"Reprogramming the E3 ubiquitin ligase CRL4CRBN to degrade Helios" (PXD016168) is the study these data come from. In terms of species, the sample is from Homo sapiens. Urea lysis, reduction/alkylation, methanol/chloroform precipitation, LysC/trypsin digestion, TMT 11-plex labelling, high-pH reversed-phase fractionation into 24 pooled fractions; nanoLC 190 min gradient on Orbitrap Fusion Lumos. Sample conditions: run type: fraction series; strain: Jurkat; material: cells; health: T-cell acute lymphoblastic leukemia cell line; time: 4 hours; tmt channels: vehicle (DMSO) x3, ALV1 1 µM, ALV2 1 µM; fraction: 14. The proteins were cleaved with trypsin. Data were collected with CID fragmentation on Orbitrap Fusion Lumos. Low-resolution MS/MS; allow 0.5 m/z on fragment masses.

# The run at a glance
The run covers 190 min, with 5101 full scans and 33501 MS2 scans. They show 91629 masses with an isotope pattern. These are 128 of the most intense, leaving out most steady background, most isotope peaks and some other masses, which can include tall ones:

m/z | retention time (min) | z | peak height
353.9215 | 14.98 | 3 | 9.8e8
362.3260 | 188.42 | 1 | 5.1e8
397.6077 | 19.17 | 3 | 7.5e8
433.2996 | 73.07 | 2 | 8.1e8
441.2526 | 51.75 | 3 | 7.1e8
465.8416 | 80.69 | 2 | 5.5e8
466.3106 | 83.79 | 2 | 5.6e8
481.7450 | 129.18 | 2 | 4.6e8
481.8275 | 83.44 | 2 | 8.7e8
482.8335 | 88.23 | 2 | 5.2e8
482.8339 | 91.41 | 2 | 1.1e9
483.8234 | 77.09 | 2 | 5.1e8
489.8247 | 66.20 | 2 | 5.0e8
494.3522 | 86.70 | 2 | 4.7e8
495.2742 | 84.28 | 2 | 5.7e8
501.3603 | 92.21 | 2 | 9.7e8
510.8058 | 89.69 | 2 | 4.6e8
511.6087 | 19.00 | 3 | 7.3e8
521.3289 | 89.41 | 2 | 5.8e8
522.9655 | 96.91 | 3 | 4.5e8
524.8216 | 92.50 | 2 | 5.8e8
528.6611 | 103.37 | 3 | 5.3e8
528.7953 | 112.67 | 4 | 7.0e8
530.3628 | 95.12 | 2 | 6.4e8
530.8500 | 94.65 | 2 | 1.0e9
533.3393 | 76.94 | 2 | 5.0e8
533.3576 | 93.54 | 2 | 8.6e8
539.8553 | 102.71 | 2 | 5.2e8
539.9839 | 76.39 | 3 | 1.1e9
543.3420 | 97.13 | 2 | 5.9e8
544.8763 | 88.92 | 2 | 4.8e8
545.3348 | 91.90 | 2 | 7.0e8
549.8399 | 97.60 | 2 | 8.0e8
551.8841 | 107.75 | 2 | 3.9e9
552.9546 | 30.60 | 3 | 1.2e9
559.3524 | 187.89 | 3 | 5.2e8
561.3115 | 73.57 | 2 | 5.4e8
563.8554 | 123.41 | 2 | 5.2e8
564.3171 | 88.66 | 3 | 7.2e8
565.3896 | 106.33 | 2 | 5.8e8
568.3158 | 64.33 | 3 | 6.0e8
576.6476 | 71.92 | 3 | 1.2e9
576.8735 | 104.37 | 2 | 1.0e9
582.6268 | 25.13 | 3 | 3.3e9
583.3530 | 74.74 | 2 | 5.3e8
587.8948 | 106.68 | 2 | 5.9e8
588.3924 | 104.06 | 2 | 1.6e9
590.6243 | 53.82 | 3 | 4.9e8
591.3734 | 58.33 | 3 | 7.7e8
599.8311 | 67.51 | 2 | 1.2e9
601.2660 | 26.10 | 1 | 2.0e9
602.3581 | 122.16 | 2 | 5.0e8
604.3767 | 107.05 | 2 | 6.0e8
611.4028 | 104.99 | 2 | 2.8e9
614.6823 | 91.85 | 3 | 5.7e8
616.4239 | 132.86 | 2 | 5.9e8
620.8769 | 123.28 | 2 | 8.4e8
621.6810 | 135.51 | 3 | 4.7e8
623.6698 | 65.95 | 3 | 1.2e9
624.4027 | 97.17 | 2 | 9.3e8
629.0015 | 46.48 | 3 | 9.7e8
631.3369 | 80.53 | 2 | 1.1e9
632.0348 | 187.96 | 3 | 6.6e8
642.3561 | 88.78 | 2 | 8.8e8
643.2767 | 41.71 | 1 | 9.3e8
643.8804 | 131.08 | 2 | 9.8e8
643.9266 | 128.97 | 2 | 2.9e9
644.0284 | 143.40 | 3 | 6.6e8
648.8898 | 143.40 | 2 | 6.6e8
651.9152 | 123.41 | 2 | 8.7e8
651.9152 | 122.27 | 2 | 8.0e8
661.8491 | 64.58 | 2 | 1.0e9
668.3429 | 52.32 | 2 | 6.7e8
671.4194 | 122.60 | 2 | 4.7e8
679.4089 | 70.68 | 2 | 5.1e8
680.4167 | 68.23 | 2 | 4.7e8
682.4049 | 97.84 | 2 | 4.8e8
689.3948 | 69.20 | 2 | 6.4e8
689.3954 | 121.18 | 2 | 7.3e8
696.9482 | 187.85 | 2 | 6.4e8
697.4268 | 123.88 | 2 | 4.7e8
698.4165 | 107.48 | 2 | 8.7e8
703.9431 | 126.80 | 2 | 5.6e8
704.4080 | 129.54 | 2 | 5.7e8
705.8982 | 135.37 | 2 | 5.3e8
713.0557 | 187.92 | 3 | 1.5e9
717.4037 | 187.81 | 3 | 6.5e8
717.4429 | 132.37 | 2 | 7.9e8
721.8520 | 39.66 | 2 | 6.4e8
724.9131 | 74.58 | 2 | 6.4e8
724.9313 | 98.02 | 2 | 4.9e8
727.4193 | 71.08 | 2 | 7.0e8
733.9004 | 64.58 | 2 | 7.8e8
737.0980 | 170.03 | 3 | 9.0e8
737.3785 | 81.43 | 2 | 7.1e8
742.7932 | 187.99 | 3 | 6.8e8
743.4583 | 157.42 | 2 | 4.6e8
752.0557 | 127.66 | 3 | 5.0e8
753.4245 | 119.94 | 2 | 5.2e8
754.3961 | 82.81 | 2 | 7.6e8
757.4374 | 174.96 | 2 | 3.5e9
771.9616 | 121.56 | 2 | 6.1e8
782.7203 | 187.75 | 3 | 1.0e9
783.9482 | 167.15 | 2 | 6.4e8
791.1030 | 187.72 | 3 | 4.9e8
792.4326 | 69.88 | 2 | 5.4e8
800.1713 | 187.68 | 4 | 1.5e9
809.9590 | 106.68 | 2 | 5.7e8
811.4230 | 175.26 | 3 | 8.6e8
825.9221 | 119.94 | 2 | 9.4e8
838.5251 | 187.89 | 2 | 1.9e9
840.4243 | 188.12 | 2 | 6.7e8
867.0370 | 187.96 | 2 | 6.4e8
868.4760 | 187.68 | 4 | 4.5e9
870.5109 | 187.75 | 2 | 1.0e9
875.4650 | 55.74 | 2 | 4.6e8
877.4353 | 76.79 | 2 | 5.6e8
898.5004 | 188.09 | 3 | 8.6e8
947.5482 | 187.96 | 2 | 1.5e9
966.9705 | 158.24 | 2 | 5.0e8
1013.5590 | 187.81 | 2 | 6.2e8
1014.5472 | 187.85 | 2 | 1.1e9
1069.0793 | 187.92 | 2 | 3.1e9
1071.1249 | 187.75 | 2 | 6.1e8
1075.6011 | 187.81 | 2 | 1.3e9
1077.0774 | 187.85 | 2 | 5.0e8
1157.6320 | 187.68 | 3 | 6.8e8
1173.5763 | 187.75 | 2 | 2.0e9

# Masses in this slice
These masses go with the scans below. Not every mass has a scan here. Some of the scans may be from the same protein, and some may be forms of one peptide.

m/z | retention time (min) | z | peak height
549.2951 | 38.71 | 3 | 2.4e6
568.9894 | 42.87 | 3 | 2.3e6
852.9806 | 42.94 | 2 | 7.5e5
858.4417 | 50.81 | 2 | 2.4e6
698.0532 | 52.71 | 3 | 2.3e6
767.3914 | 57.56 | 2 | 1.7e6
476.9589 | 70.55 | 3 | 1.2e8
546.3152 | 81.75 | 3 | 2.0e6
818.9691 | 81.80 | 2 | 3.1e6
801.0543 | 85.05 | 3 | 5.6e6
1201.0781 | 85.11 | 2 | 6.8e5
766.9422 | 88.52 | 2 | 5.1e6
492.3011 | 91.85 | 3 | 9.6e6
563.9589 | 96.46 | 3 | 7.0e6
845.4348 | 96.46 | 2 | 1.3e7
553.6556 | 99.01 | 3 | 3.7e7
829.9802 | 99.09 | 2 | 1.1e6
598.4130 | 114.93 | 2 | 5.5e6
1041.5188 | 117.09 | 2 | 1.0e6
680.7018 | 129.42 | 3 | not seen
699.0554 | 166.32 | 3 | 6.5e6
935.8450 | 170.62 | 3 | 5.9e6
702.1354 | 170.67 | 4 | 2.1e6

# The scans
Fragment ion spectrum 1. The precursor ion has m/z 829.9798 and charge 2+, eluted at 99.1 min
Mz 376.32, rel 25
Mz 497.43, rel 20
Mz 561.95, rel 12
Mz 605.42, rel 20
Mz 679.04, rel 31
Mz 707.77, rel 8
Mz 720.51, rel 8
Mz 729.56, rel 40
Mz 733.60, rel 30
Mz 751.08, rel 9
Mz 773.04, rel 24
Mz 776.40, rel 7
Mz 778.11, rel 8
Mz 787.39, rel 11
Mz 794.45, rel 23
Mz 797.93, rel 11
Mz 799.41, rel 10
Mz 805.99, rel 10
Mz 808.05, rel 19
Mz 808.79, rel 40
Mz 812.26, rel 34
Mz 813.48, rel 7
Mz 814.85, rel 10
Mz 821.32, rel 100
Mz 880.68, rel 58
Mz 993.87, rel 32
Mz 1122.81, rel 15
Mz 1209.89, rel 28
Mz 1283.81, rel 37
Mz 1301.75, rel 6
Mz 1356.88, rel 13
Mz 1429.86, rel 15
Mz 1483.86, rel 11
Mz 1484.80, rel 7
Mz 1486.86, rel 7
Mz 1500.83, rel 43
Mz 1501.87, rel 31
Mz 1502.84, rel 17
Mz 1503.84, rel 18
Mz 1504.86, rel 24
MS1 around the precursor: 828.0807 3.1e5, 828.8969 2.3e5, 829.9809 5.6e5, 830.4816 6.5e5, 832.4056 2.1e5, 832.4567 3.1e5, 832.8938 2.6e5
Top hit: NSTFSEIFK(tmt)K(tmt) (0.99)
Ion assignments: p-H2O^2 = 821.32, y3 = 880.68, y8^2 = 729.56, b9 = 1283.81, y4 = 993.87, y7^2 = 679.04, y2 = 733.60, y6 = 1209.89, y1 = 376.32, y9^2 = 773.04, y6^2 = 605.42, y5 = 1122.81, y7 = 1356.88, y5^2 = 561.95, y8-H2O^2 = 720.51

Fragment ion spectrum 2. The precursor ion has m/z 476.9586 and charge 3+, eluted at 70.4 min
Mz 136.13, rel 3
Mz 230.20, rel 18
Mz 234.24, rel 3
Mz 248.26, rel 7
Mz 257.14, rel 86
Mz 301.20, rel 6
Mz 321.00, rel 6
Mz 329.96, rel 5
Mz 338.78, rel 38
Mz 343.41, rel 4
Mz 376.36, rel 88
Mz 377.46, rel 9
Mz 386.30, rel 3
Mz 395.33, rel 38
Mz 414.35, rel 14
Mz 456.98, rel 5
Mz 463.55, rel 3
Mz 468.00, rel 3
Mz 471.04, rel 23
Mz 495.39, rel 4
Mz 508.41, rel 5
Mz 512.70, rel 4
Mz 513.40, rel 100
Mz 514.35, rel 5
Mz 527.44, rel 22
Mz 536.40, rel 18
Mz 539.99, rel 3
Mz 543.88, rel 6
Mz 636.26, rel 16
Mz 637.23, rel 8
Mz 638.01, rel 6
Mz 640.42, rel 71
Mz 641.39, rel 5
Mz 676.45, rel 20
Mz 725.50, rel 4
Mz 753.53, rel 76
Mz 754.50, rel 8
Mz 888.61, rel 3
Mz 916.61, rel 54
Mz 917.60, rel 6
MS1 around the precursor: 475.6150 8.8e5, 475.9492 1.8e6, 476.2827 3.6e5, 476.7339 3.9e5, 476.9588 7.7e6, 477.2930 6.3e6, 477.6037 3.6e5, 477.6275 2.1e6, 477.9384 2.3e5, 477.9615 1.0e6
Top hit: (tmt)-IAPELYHK(tmt) (0.99)
Ion assignments: y2 = 513.40, y1 = 376.36, y2^2 = 257.14, b5 = 753.53, b4 = 640.42, b6 = 916.61, y4^2 = 395.33, y3^2 = 338.78, p-H2O^3 = 471.04, b7^2 = 527.44, y3 = 676.45, b2 = 414.35, b5 13C = 754.50, y7^2 = 543.88, b4^2 = 321.00, b6 13C = 917.60, y6^2 = 508.41, y2 13C = 514.35, b4 13C = 641.39, y2-H2O = 495.39, b1 = 343.41, imm. Y = 136.13

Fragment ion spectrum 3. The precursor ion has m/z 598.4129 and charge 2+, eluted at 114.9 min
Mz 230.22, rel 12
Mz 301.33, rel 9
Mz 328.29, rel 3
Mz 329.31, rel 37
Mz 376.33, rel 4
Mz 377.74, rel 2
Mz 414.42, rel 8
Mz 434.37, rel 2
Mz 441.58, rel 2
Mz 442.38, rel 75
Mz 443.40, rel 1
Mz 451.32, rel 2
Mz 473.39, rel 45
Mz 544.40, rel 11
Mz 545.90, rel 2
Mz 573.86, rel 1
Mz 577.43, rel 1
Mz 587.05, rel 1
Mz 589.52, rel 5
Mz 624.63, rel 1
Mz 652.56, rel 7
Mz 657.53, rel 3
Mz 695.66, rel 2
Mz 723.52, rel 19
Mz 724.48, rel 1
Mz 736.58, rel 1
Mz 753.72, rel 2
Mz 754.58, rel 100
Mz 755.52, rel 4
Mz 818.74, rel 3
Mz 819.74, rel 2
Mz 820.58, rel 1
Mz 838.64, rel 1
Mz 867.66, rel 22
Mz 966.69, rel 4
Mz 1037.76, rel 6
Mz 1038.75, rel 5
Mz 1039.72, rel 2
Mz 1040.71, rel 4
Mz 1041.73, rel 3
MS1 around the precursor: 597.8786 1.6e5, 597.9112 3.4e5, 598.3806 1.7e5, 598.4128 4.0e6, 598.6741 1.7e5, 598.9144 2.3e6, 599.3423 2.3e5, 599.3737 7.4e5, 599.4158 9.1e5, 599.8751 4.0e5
Top hit: (tmt)-VIPLAPK(tmt) (0.99)
Ion assignments: y5 = 754.58, b2 = 442.38, y2 = 473.39, b1 = 329.31, y6 = 867.66, b5 = 723.52, y3 = 544.40, a1 = 301.33, a2 = 414.42, b4 = 652.56, p-H2O^2 = 589.52, y5 13C = 755.52, y1 = 376.33, y4 = 657.53, b2 13C = 443.40, b5 13C = 724.48

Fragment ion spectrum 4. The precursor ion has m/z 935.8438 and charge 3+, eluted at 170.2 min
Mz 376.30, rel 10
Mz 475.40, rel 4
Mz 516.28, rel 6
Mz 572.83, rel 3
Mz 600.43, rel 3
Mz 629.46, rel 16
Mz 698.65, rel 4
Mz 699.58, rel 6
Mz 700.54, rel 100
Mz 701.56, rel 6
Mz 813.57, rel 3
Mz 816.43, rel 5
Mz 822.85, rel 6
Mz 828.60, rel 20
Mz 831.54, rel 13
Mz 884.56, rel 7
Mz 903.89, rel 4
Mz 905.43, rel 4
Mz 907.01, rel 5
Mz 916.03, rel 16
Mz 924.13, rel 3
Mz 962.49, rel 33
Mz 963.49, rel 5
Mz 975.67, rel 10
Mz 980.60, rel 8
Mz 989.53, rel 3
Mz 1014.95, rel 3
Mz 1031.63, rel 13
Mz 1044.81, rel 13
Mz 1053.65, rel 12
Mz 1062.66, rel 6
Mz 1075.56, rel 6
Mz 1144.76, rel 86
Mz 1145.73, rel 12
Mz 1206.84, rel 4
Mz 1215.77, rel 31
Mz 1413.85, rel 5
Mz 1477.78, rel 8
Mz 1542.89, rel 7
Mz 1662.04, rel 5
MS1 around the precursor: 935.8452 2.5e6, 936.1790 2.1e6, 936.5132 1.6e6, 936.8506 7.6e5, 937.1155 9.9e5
Top hit: (tmt)-GITQPSAFIPTAESNSFQPQVK(tmt) (0.99)
Ion assignments: y4 = 700.54, b9 = 1144.76, b21^2 = 1215.77, y5 = 828.60, b4 = 629.46, b16^2 = 916.03, y13^2 = 831.54, b8 = 1031.63, b18-H2O^2 or y7-H2O = 1044.81, b18^2 = 1053.65, b9 13C = 1145.73, y1 = 376.30, y6 = 975.67, b17-H2O^2 = 980.60, b7 = 884.56, b13 = 1542.89, y4 13C = 701.56, y7 = 1062.66, y13 = 1662.04, b12 = 1413.85, b16-H2O^2 = 907.01, b21-H2O^2 = 1206.84, y2 = 475.40, b17^2 = 989.53, b6 = 813.57

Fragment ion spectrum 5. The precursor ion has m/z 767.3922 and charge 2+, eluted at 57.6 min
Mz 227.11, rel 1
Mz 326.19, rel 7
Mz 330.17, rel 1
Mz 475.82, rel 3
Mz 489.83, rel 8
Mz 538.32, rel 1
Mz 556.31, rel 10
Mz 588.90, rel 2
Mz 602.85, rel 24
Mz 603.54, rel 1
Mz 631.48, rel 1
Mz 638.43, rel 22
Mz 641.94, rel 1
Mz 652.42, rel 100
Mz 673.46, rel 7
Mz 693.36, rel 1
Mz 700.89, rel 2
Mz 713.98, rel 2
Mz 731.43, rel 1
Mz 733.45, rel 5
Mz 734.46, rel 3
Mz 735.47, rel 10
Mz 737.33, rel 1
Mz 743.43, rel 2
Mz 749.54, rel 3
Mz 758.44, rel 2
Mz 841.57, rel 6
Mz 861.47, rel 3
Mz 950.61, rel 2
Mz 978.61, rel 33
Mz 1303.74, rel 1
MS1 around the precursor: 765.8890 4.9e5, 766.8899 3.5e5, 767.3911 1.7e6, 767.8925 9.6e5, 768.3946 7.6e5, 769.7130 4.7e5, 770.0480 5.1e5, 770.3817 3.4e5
Top hit: (tmt)-GESGLPAHPEVPD (0.99)
Ion assignments: b11^2 = 652.42, b8 = 978.61, b10^2 = 602.85, y5 = 556.31, b8^2 = 489.83, b5 = 673.46, b7 = 841.57, y8 = 861.47, a8 = 950.61, b12^2 = 700.89, p-H2O^2 = 758.44, b11 = 1303.74, y3 = 330.17, y5-H2O = 538.32

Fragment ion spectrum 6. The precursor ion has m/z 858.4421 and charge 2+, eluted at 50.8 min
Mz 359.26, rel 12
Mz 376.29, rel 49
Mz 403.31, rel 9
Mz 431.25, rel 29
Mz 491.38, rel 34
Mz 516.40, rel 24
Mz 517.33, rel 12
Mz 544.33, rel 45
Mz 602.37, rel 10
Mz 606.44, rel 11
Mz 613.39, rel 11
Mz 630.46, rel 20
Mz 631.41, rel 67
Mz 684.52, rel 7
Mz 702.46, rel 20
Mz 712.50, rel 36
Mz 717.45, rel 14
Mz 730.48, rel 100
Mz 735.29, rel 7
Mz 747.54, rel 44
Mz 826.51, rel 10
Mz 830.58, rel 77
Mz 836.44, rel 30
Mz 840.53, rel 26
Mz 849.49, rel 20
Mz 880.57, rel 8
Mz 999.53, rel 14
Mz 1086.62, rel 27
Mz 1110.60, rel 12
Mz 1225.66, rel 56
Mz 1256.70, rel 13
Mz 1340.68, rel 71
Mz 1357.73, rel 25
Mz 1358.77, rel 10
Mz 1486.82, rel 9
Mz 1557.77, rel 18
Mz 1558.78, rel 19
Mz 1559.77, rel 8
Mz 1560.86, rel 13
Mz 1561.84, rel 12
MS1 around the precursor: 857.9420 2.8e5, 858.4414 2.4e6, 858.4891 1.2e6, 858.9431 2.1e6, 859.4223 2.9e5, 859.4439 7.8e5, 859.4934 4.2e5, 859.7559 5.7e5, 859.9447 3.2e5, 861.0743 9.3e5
Top hit: (tmt)-ETGLSYTEDDK(tmt) (0.99)
Ion assignments: b10 = 1340.68, b9 = 1225.66, y1 = 376.29, y2 = 491.38, y5 = 836.44, y7 = 1086.62, y10 = 1357.73, p-H2O^2 = 849.49, b4 = 630.46, y6 = 999.53, b5 = 717.45, y9 = 1256.70, b8 = 1110.60, b1 = 359.26, b3 = 517.33, b4-NH3 = 613.39, y3 = 606.44, a4 = 602.37, y10 13C = 1358.77, b6 = 880.57, y4 = 735.29

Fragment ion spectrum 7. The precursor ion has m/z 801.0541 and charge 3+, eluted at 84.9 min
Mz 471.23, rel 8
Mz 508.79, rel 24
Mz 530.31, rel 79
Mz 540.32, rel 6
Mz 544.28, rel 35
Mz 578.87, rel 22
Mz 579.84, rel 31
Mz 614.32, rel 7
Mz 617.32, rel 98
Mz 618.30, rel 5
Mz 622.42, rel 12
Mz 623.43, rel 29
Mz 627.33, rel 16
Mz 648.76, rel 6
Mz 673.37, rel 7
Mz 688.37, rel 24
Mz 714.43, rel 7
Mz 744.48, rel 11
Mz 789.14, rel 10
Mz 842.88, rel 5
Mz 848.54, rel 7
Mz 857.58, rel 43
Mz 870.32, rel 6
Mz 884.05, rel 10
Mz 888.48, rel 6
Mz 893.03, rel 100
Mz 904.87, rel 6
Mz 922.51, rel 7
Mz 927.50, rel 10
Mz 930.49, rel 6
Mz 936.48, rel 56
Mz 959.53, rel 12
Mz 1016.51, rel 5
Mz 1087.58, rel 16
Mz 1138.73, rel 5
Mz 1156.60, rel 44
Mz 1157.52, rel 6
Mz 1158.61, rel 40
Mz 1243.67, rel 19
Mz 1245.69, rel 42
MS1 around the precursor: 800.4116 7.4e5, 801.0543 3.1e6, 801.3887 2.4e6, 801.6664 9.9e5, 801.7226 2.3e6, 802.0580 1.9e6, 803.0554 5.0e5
Top hit: (tmt)-QWEAGSAGAASPEELASPEER (0.99)
Ion assignments: b16^2 = 893.03, y5 = 617.32, y4 = 530.31, b17^2 = 936.48, y10 = 1156.60, b15^2 = 857.58, b11 = 1245.69, b10 = 1158.61, b2 = 544.28, b10^2 = 579.84, b11^2 = 623.43, y6 = 688.37, b8^2 = 508.79, y10^2 = 578.87, y11 = 1243.67, b9 = 1087.58, y11^2 = 622.42, b7 = 959.53, b4 = 744.48, b16-H2O^2 = 884.05, b17-H2O^2 = 927.50, b15-H2O^2 = 848.54, b3 = 673.37, y12-H2O^2 = 648.76, y10 13C = 1157.52, y8 = 930.49, b6 = 888.48, b8 = 1016.51, y5 13C = 618.30

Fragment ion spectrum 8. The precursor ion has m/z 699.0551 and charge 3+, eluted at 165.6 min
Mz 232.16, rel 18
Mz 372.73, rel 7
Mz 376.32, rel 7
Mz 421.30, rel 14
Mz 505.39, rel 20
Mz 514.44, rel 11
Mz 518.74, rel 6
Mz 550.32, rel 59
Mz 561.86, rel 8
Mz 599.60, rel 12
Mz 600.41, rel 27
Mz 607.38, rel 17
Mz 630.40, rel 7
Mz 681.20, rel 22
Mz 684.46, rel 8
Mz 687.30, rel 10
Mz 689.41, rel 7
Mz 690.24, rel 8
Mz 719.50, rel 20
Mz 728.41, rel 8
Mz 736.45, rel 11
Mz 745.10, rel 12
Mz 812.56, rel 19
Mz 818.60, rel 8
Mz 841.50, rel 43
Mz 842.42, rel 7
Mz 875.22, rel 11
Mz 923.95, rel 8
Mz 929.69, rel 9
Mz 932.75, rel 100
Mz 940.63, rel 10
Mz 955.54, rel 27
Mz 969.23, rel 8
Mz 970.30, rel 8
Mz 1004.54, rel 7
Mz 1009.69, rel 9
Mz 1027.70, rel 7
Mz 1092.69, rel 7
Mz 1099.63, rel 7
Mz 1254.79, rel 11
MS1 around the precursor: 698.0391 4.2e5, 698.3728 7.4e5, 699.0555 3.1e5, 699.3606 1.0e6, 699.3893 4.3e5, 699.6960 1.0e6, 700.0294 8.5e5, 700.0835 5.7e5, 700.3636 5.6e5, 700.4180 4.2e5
Top hit: (tmt)-QLEVLQSINPHFLDGR (0.99)
Ion assignments: b14^2 = 932.75, y7 = 841.50, y8 = 955.54, b3 = 600.41, b5 = 812.56, y2 = 232.16, y5 = 607.38, y7^2 = 421.30, b11^2 = 745.10, b9 = 1254.79, b13^2 = 875.22, b7^2 = 514.44, b6 = 940.63, b7-H2O = 1009.69, b12^2 = 818.60, b8-H2O^2 = 561.86, y7 13C = 842.42, y6^2 = 372.73, b7 = 1027.70

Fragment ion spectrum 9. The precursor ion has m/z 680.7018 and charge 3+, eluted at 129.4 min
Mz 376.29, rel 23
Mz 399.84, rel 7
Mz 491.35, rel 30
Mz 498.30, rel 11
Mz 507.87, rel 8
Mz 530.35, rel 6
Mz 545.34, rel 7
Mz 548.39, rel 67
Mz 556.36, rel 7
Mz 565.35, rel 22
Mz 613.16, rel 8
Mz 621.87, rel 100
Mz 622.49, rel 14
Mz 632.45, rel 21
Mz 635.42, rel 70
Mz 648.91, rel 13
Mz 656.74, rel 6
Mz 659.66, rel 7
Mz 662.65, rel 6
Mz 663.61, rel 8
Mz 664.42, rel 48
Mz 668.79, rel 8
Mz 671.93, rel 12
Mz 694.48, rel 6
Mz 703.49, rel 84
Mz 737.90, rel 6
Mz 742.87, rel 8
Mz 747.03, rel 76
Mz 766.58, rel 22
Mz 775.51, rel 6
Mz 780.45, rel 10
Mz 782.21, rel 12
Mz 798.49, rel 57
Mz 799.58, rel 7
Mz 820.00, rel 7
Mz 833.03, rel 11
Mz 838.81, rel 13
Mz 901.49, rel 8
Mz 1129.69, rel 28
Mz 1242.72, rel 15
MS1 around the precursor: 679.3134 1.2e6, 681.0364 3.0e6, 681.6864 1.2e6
Top hit: (tmt)-TLTSPGDLDIYSGDK(tmt) (0.99)
Ion assignments: b10^2 = 621.87, b11^2 = 703.49, b12^2 = 747.03, y4 = 635.42, y3 = 548.39, y5 = 798.49, y2 = 491.35, b9 = 1129.69, y1 = 376.29, b9^2 = 565.35, b13-H2O^2 = 766.58, b4 = 632.45, b10 = 1242.72, b14^2 = 833.03, y5-H2O = 780.45, b8^2 = 507.87, b7 = 901.49, b9-H2O^2 = 556.36, b3 = 545.34, y5 13C = 799.58, y5^2 = 399.84, y10^2 = 656.74, y3-H2O = 530.35, b11-H2O^2 = 694.48, b13^2 = 775.51, b12-H2O^2 = 737.90

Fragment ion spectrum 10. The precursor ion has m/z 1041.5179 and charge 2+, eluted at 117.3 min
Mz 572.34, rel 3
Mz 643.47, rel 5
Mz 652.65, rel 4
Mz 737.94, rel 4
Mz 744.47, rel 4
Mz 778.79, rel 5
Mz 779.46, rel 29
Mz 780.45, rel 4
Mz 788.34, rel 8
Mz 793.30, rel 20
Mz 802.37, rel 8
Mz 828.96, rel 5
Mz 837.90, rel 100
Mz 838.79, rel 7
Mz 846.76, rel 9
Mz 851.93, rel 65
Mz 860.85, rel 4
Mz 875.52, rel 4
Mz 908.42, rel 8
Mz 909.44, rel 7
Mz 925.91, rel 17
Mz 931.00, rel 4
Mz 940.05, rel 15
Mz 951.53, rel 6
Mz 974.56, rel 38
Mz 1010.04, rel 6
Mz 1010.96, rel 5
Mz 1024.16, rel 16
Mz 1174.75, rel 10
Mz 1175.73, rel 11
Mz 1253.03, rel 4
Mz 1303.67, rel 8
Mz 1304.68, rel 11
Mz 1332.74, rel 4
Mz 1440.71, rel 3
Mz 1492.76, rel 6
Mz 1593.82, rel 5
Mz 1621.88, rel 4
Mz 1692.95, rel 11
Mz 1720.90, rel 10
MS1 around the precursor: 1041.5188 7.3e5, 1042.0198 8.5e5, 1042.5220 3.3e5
Top hit: (tmt)-ENVATTDTLESTTVGTS(fo)V (0.30)
Ion assignments: y8 = 779.46, b9 = 1174.75, a15 = 1720.90, y9 = 908.42, b10 = 1303.67, y15-H2O = 1492.76, b4 = 643.47, y8 13C = 780.45, b5 = 744.47, b3 = 572.34

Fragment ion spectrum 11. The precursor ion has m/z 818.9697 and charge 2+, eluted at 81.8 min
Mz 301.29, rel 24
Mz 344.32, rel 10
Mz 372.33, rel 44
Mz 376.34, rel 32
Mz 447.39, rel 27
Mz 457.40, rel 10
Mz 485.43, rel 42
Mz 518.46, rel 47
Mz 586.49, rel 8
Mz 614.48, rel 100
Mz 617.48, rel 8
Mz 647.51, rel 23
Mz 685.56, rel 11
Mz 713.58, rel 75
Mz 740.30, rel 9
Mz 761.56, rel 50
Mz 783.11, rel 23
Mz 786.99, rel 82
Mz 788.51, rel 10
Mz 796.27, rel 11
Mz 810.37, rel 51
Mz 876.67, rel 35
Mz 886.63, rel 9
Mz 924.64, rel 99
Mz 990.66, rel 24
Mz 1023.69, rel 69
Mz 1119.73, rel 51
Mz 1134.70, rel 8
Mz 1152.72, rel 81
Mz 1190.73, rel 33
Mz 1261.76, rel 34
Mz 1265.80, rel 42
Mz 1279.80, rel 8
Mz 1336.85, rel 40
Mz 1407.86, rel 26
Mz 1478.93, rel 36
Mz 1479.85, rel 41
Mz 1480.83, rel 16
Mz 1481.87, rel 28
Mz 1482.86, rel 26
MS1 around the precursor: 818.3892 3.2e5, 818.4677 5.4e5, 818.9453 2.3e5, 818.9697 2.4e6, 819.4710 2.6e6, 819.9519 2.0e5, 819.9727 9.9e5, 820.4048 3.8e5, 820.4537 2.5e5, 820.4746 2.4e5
Top hit: (tmt)-AAIEVYNEAAK(tmt) (0.99)
Ion assignments: b4 = 614.48, y6 = 924.64, y8 = 1152.72, b5 = 713.58, y7 = 1023.69, p-H2O^2 = 810.37, b8 = 1119.73, y5 = 761.56, y3 = 518.46, b2 = 372.33, b3 = 485.43, y9 = 1265.80, y10 = 1336.85, b6 = 876.67, b10 = 1261.76, b9 = 1190.73, y1 = 376.34, y2 = 447.39, b7 = 990.66, b1 = 301.29, y4 = 647.51, a5 = 685.56, a3 = 457.40, a2 = 344.32, y8-H2O = 1134.70, a4 = 586.49

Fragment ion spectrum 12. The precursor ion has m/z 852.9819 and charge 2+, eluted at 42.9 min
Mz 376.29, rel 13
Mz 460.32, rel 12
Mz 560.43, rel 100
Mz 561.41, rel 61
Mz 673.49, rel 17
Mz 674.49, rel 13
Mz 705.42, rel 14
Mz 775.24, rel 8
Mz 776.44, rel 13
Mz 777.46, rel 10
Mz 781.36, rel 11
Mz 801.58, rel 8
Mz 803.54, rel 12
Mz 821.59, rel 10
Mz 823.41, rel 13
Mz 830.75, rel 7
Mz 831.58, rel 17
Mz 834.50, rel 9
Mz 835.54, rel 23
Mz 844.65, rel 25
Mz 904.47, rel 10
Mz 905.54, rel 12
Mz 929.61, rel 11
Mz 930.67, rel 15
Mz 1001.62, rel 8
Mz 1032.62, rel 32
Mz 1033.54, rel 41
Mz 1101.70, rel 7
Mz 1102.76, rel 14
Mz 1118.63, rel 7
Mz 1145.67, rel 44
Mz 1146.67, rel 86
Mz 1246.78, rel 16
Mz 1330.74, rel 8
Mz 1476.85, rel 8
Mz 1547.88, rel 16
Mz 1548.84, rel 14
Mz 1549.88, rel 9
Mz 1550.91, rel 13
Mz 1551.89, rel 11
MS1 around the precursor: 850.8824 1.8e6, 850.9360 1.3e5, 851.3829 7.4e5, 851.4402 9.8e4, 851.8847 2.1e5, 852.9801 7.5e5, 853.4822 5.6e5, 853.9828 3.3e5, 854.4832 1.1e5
Top hit: (tmt)-TEGSTAGAQIPSK(tmt) (0.99)
Ion assignments: y3 = 560.43, b10 = 1145.67, b9 = 1032.62, y4 = 673.49, b5 = 705.42, y1 = 376.29, b6 = 776.44, b2 = 460.32, y7 = 929.61, b8 = 904.47, y5 = 801.58, y9 = 1101.70

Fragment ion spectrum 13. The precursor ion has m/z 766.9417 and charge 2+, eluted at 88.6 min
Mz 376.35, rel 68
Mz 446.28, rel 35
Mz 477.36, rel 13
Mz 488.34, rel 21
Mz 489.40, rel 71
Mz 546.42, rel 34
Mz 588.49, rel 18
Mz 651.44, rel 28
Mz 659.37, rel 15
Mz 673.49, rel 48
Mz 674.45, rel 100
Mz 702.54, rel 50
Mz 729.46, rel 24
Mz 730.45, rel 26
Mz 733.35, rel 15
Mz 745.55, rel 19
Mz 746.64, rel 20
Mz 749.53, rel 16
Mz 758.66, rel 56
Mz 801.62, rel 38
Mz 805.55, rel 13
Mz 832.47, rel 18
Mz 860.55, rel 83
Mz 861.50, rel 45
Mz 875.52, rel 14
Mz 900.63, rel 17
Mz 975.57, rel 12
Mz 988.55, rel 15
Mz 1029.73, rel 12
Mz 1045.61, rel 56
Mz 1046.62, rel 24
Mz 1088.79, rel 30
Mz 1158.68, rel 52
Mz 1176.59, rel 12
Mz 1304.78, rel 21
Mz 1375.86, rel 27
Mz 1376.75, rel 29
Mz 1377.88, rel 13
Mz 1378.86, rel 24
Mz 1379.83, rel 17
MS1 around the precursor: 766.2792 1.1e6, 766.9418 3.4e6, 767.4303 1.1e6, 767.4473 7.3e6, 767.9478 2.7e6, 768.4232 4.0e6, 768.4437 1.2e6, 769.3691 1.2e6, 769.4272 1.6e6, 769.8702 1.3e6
Top hit: (tmt)-EELQMPVTK(tmt) (0.99)
Ion assignments: b5 = 860.55, y1 = 376.35, y7 = 1045.61, y4 = 673.49, b5 13C = 861.50, b4 = 729.46, y7 13C = 1046.62, b2 = 488.34, a5 = 832.47, y2 = 477.36

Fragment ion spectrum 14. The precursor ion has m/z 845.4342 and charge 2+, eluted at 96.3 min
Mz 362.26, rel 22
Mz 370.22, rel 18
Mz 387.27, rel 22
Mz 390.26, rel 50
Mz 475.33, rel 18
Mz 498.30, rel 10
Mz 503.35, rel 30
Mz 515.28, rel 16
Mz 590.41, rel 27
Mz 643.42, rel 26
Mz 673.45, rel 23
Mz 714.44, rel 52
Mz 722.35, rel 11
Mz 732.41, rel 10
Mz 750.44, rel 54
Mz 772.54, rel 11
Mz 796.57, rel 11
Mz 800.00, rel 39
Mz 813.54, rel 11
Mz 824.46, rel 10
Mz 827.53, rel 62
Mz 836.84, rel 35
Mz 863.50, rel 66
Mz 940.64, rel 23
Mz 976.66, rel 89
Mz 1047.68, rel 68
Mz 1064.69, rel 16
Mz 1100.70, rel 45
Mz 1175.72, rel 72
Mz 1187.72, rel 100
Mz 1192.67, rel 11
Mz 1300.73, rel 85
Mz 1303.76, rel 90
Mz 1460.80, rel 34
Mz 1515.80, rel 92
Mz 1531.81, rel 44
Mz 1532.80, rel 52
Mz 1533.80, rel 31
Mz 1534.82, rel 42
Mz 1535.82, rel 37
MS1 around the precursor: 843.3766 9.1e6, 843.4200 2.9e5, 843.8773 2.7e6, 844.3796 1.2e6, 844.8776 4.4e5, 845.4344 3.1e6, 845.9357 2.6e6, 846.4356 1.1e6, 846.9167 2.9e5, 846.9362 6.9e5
Top hit: (tmt)-C(cam)LSC(cam)ILAQQPDR (0.99)
Ion assignments: y10 = 1187.72, b11 = 1515.80, b9 = 1303.76, b6 = 976.66, y11 = 1300.73, b8 = 1175.72, b7 = 1047.68, b5 = 863.50, y7 = 827.53, b4 = 750.44, y6 = 714.44, b1 = 390.26, y9 = 1100.70, p-H2O^2 = 836.84, b2 = 503.35, b3 = 590.41, y5 = 643.42, y8 = 940.64, a1 = 362.26, y3 = 387.27, y3-NH3 = 370.22, a2 = 475.33, y4 = 515.28, a4 = 722.35, y4-NH3 = 498.30, b4-H2O = 732.41

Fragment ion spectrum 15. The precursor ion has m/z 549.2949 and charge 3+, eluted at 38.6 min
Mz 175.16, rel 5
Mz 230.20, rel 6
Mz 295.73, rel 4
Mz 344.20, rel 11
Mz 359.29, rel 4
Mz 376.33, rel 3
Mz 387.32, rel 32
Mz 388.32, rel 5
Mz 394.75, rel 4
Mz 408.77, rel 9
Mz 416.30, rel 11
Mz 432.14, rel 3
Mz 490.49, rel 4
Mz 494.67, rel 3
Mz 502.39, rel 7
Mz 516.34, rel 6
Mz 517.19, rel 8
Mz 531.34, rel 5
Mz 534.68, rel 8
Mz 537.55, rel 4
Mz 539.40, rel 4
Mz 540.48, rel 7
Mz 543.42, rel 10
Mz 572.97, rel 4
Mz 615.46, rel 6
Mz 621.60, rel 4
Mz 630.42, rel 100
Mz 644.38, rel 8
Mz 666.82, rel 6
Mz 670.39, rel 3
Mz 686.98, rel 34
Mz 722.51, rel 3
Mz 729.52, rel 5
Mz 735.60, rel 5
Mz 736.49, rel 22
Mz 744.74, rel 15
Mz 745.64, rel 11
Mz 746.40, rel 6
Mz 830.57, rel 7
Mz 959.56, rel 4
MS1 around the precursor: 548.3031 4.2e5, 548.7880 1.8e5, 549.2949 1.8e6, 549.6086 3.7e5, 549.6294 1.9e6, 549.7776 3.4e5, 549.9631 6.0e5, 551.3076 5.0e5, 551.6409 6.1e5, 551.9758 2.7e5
Top hit: (tmt)-EGRDETNLDLVR (0.99)
Ion assignments: b9^2 = 630.42, b10^2 = 686.98, y3 = 387.32, b11^2 = 736.49, b4^2 = 344.20, b2 = 416.30, p-H2O^3 = 543.42, b5^2 = 408.77, y11^2 = 644.38, y7 = 830.57, y4 = 502.39, b7^2 = 516.34, y5 = 615.46, y1 = 175.16, y6 = 729.52, b8^2 = 572.97, b1 = 359.29, y8 = 959.56, b4-NH3 = 670.39

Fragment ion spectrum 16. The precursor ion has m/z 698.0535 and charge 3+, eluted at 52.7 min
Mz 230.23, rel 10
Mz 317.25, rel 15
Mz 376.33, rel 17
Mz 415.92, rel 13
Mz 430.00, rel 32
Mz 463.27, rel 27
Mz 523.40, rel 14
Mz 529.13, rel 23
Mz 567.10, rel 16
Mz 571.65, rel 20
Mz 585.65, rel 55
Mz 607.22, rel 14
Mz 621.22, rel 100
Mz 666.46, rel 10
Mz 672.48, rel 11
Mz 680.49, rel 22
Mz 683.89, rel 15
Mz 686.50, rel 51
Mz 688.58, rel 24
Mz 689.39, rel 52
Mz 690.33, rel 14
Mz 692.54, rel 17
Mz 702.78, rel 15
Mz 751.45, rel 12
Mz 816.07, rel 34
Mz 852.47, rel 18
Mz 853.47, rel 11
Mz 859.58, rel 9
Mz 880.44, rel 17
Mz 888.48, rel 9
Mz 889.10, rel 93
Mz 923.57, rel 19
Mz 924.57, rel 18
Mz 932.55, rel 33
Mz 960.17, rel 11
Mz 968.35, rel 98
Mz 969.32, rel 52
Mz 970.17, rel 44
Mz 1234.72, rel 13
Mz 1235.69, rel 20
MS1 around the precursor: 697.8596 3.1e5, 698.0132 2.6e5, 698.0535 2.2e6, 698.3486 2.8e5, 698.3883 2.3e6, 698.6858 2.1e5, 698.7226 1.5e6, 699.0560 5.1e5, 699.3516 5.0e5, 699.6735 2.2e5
Top hit: (tmt)-SPSK(tmt)PTLAYPESNSR (0.99)
Ion assignments: b8^2 = 621.22, b7^2 = 585.65, y6 = 689.39, b4^2 = 430.00, y4 = 463.27, b6^2 = 529.13, y8 = 923.57, y7 = 852.47, y3 = 376.33, b1 = 317.25, b9^2 = 702.78, y6 13C = 690.33, y11 = 1234.72, y7 13C = 853.47, y14^2 = 888.48

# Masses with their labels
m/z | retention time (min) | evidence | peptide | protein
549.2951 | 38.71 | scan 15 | (tmt)-EGRDETNLDLVR | ERCC4
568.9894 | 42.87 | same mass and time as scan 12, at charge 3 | (tmt)-TEGSTAGAQIPSK(tmt) | RFX7
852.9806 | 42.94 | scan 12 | (tmt)-TEGSTAGAQIPSK(tmt) | RFX7
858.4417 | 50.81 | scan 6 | (tmt)-ETGLSYTEDDK(tmt) | ORC1
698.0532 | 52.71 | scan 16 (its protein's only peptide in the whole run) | (tmt)-SPSK(tmt)PTLAYPESNSR | CEP57 (rests on one peptide)
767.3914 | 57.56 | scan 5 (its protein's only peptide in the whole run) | (tmt)-GESGLPAHPEVPD | LIMK1 (rests on one peptide)
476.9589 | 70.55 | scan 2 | (tmt)-IAPELYHK(tmt) | KARS1
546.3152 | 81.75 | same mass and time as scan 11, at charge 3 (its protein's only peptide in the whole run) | (tmt)-AAIEVYNEAAK(tmt) | BBS4 (rests on one peptide)
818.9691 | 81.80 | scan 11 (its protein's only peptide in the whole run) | (tmt)-AAIEVYNEAAK(tmt) | BBS4 (rests on one peptide)
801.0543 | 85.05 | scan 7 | (tmt)-QWEAGSAGAASPEELASPEER | KBTBD11
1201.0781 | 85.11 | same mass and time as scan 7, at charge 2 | (tmt)-QWEAGSAGAASPEELASPEER | KBTBD11
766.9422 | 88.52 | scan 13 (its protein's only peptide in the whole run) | (tmt)-EELQMPVTK(tmt) | KATNAL1 (rests on one peptide)
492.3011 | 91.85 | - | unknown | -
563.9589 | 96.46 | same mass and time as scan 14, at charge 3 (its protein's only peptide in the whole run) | (tmt)-C(cam)LSC(cam)ILAQQPDR | TRADD (rests on one peptide)
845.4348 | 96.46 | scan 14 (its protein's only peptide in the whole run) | (tmt)-C(cam)LSC(cam)ILAQQPDR | TRADD (rests on one peptide)
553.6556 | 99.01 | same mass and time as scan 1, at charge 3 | NSTFSEIFK(tmt)K(tmt) | TKT
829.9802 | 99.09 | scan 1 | NSTFSEIFK(tmt)K(tmt) | TKT
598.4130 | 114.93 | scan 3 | (tmt)-VIPLAPK(tmt) | ORC1
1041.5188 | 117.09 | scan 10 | (tmt)-ENVATTDTLESTTVGTS(fo)V (only a guess) | KARS1, if the peptide is right
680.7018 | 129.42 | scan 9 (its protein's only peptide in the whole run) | (tmt)-TLTSPGDLDIYSGDK(tmt) | CCDC138 (rests on one peptide)
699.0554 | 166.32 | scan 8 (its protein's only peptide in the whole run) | (tmt)-QLEVLQSINPHFLDGR | CCNB2 (rests on one peptide)
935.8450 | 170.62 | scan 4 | (tmt)-GITQPSAFIPTAESNSFQPQVK(tmt) | RFX7
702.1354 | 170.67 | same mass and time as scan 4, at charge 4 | (tmt)-GITQPSAFIPTAESNSFQPQVK(tmt) | RFX7

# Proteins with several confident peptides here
- Scans 3 and 6: 2 peptides of Origin recognition complex subunit 1 (ORC1, Q13415). These scans cover residues 135-141 and 298-308 of its 861 residues.
- Scans 4 and 12: 2 peptides of DNA-binding protein RFX7 (RFX7, Q2KHR2). These scans cover residues 274-295 and 705-717 of its 1460 residues.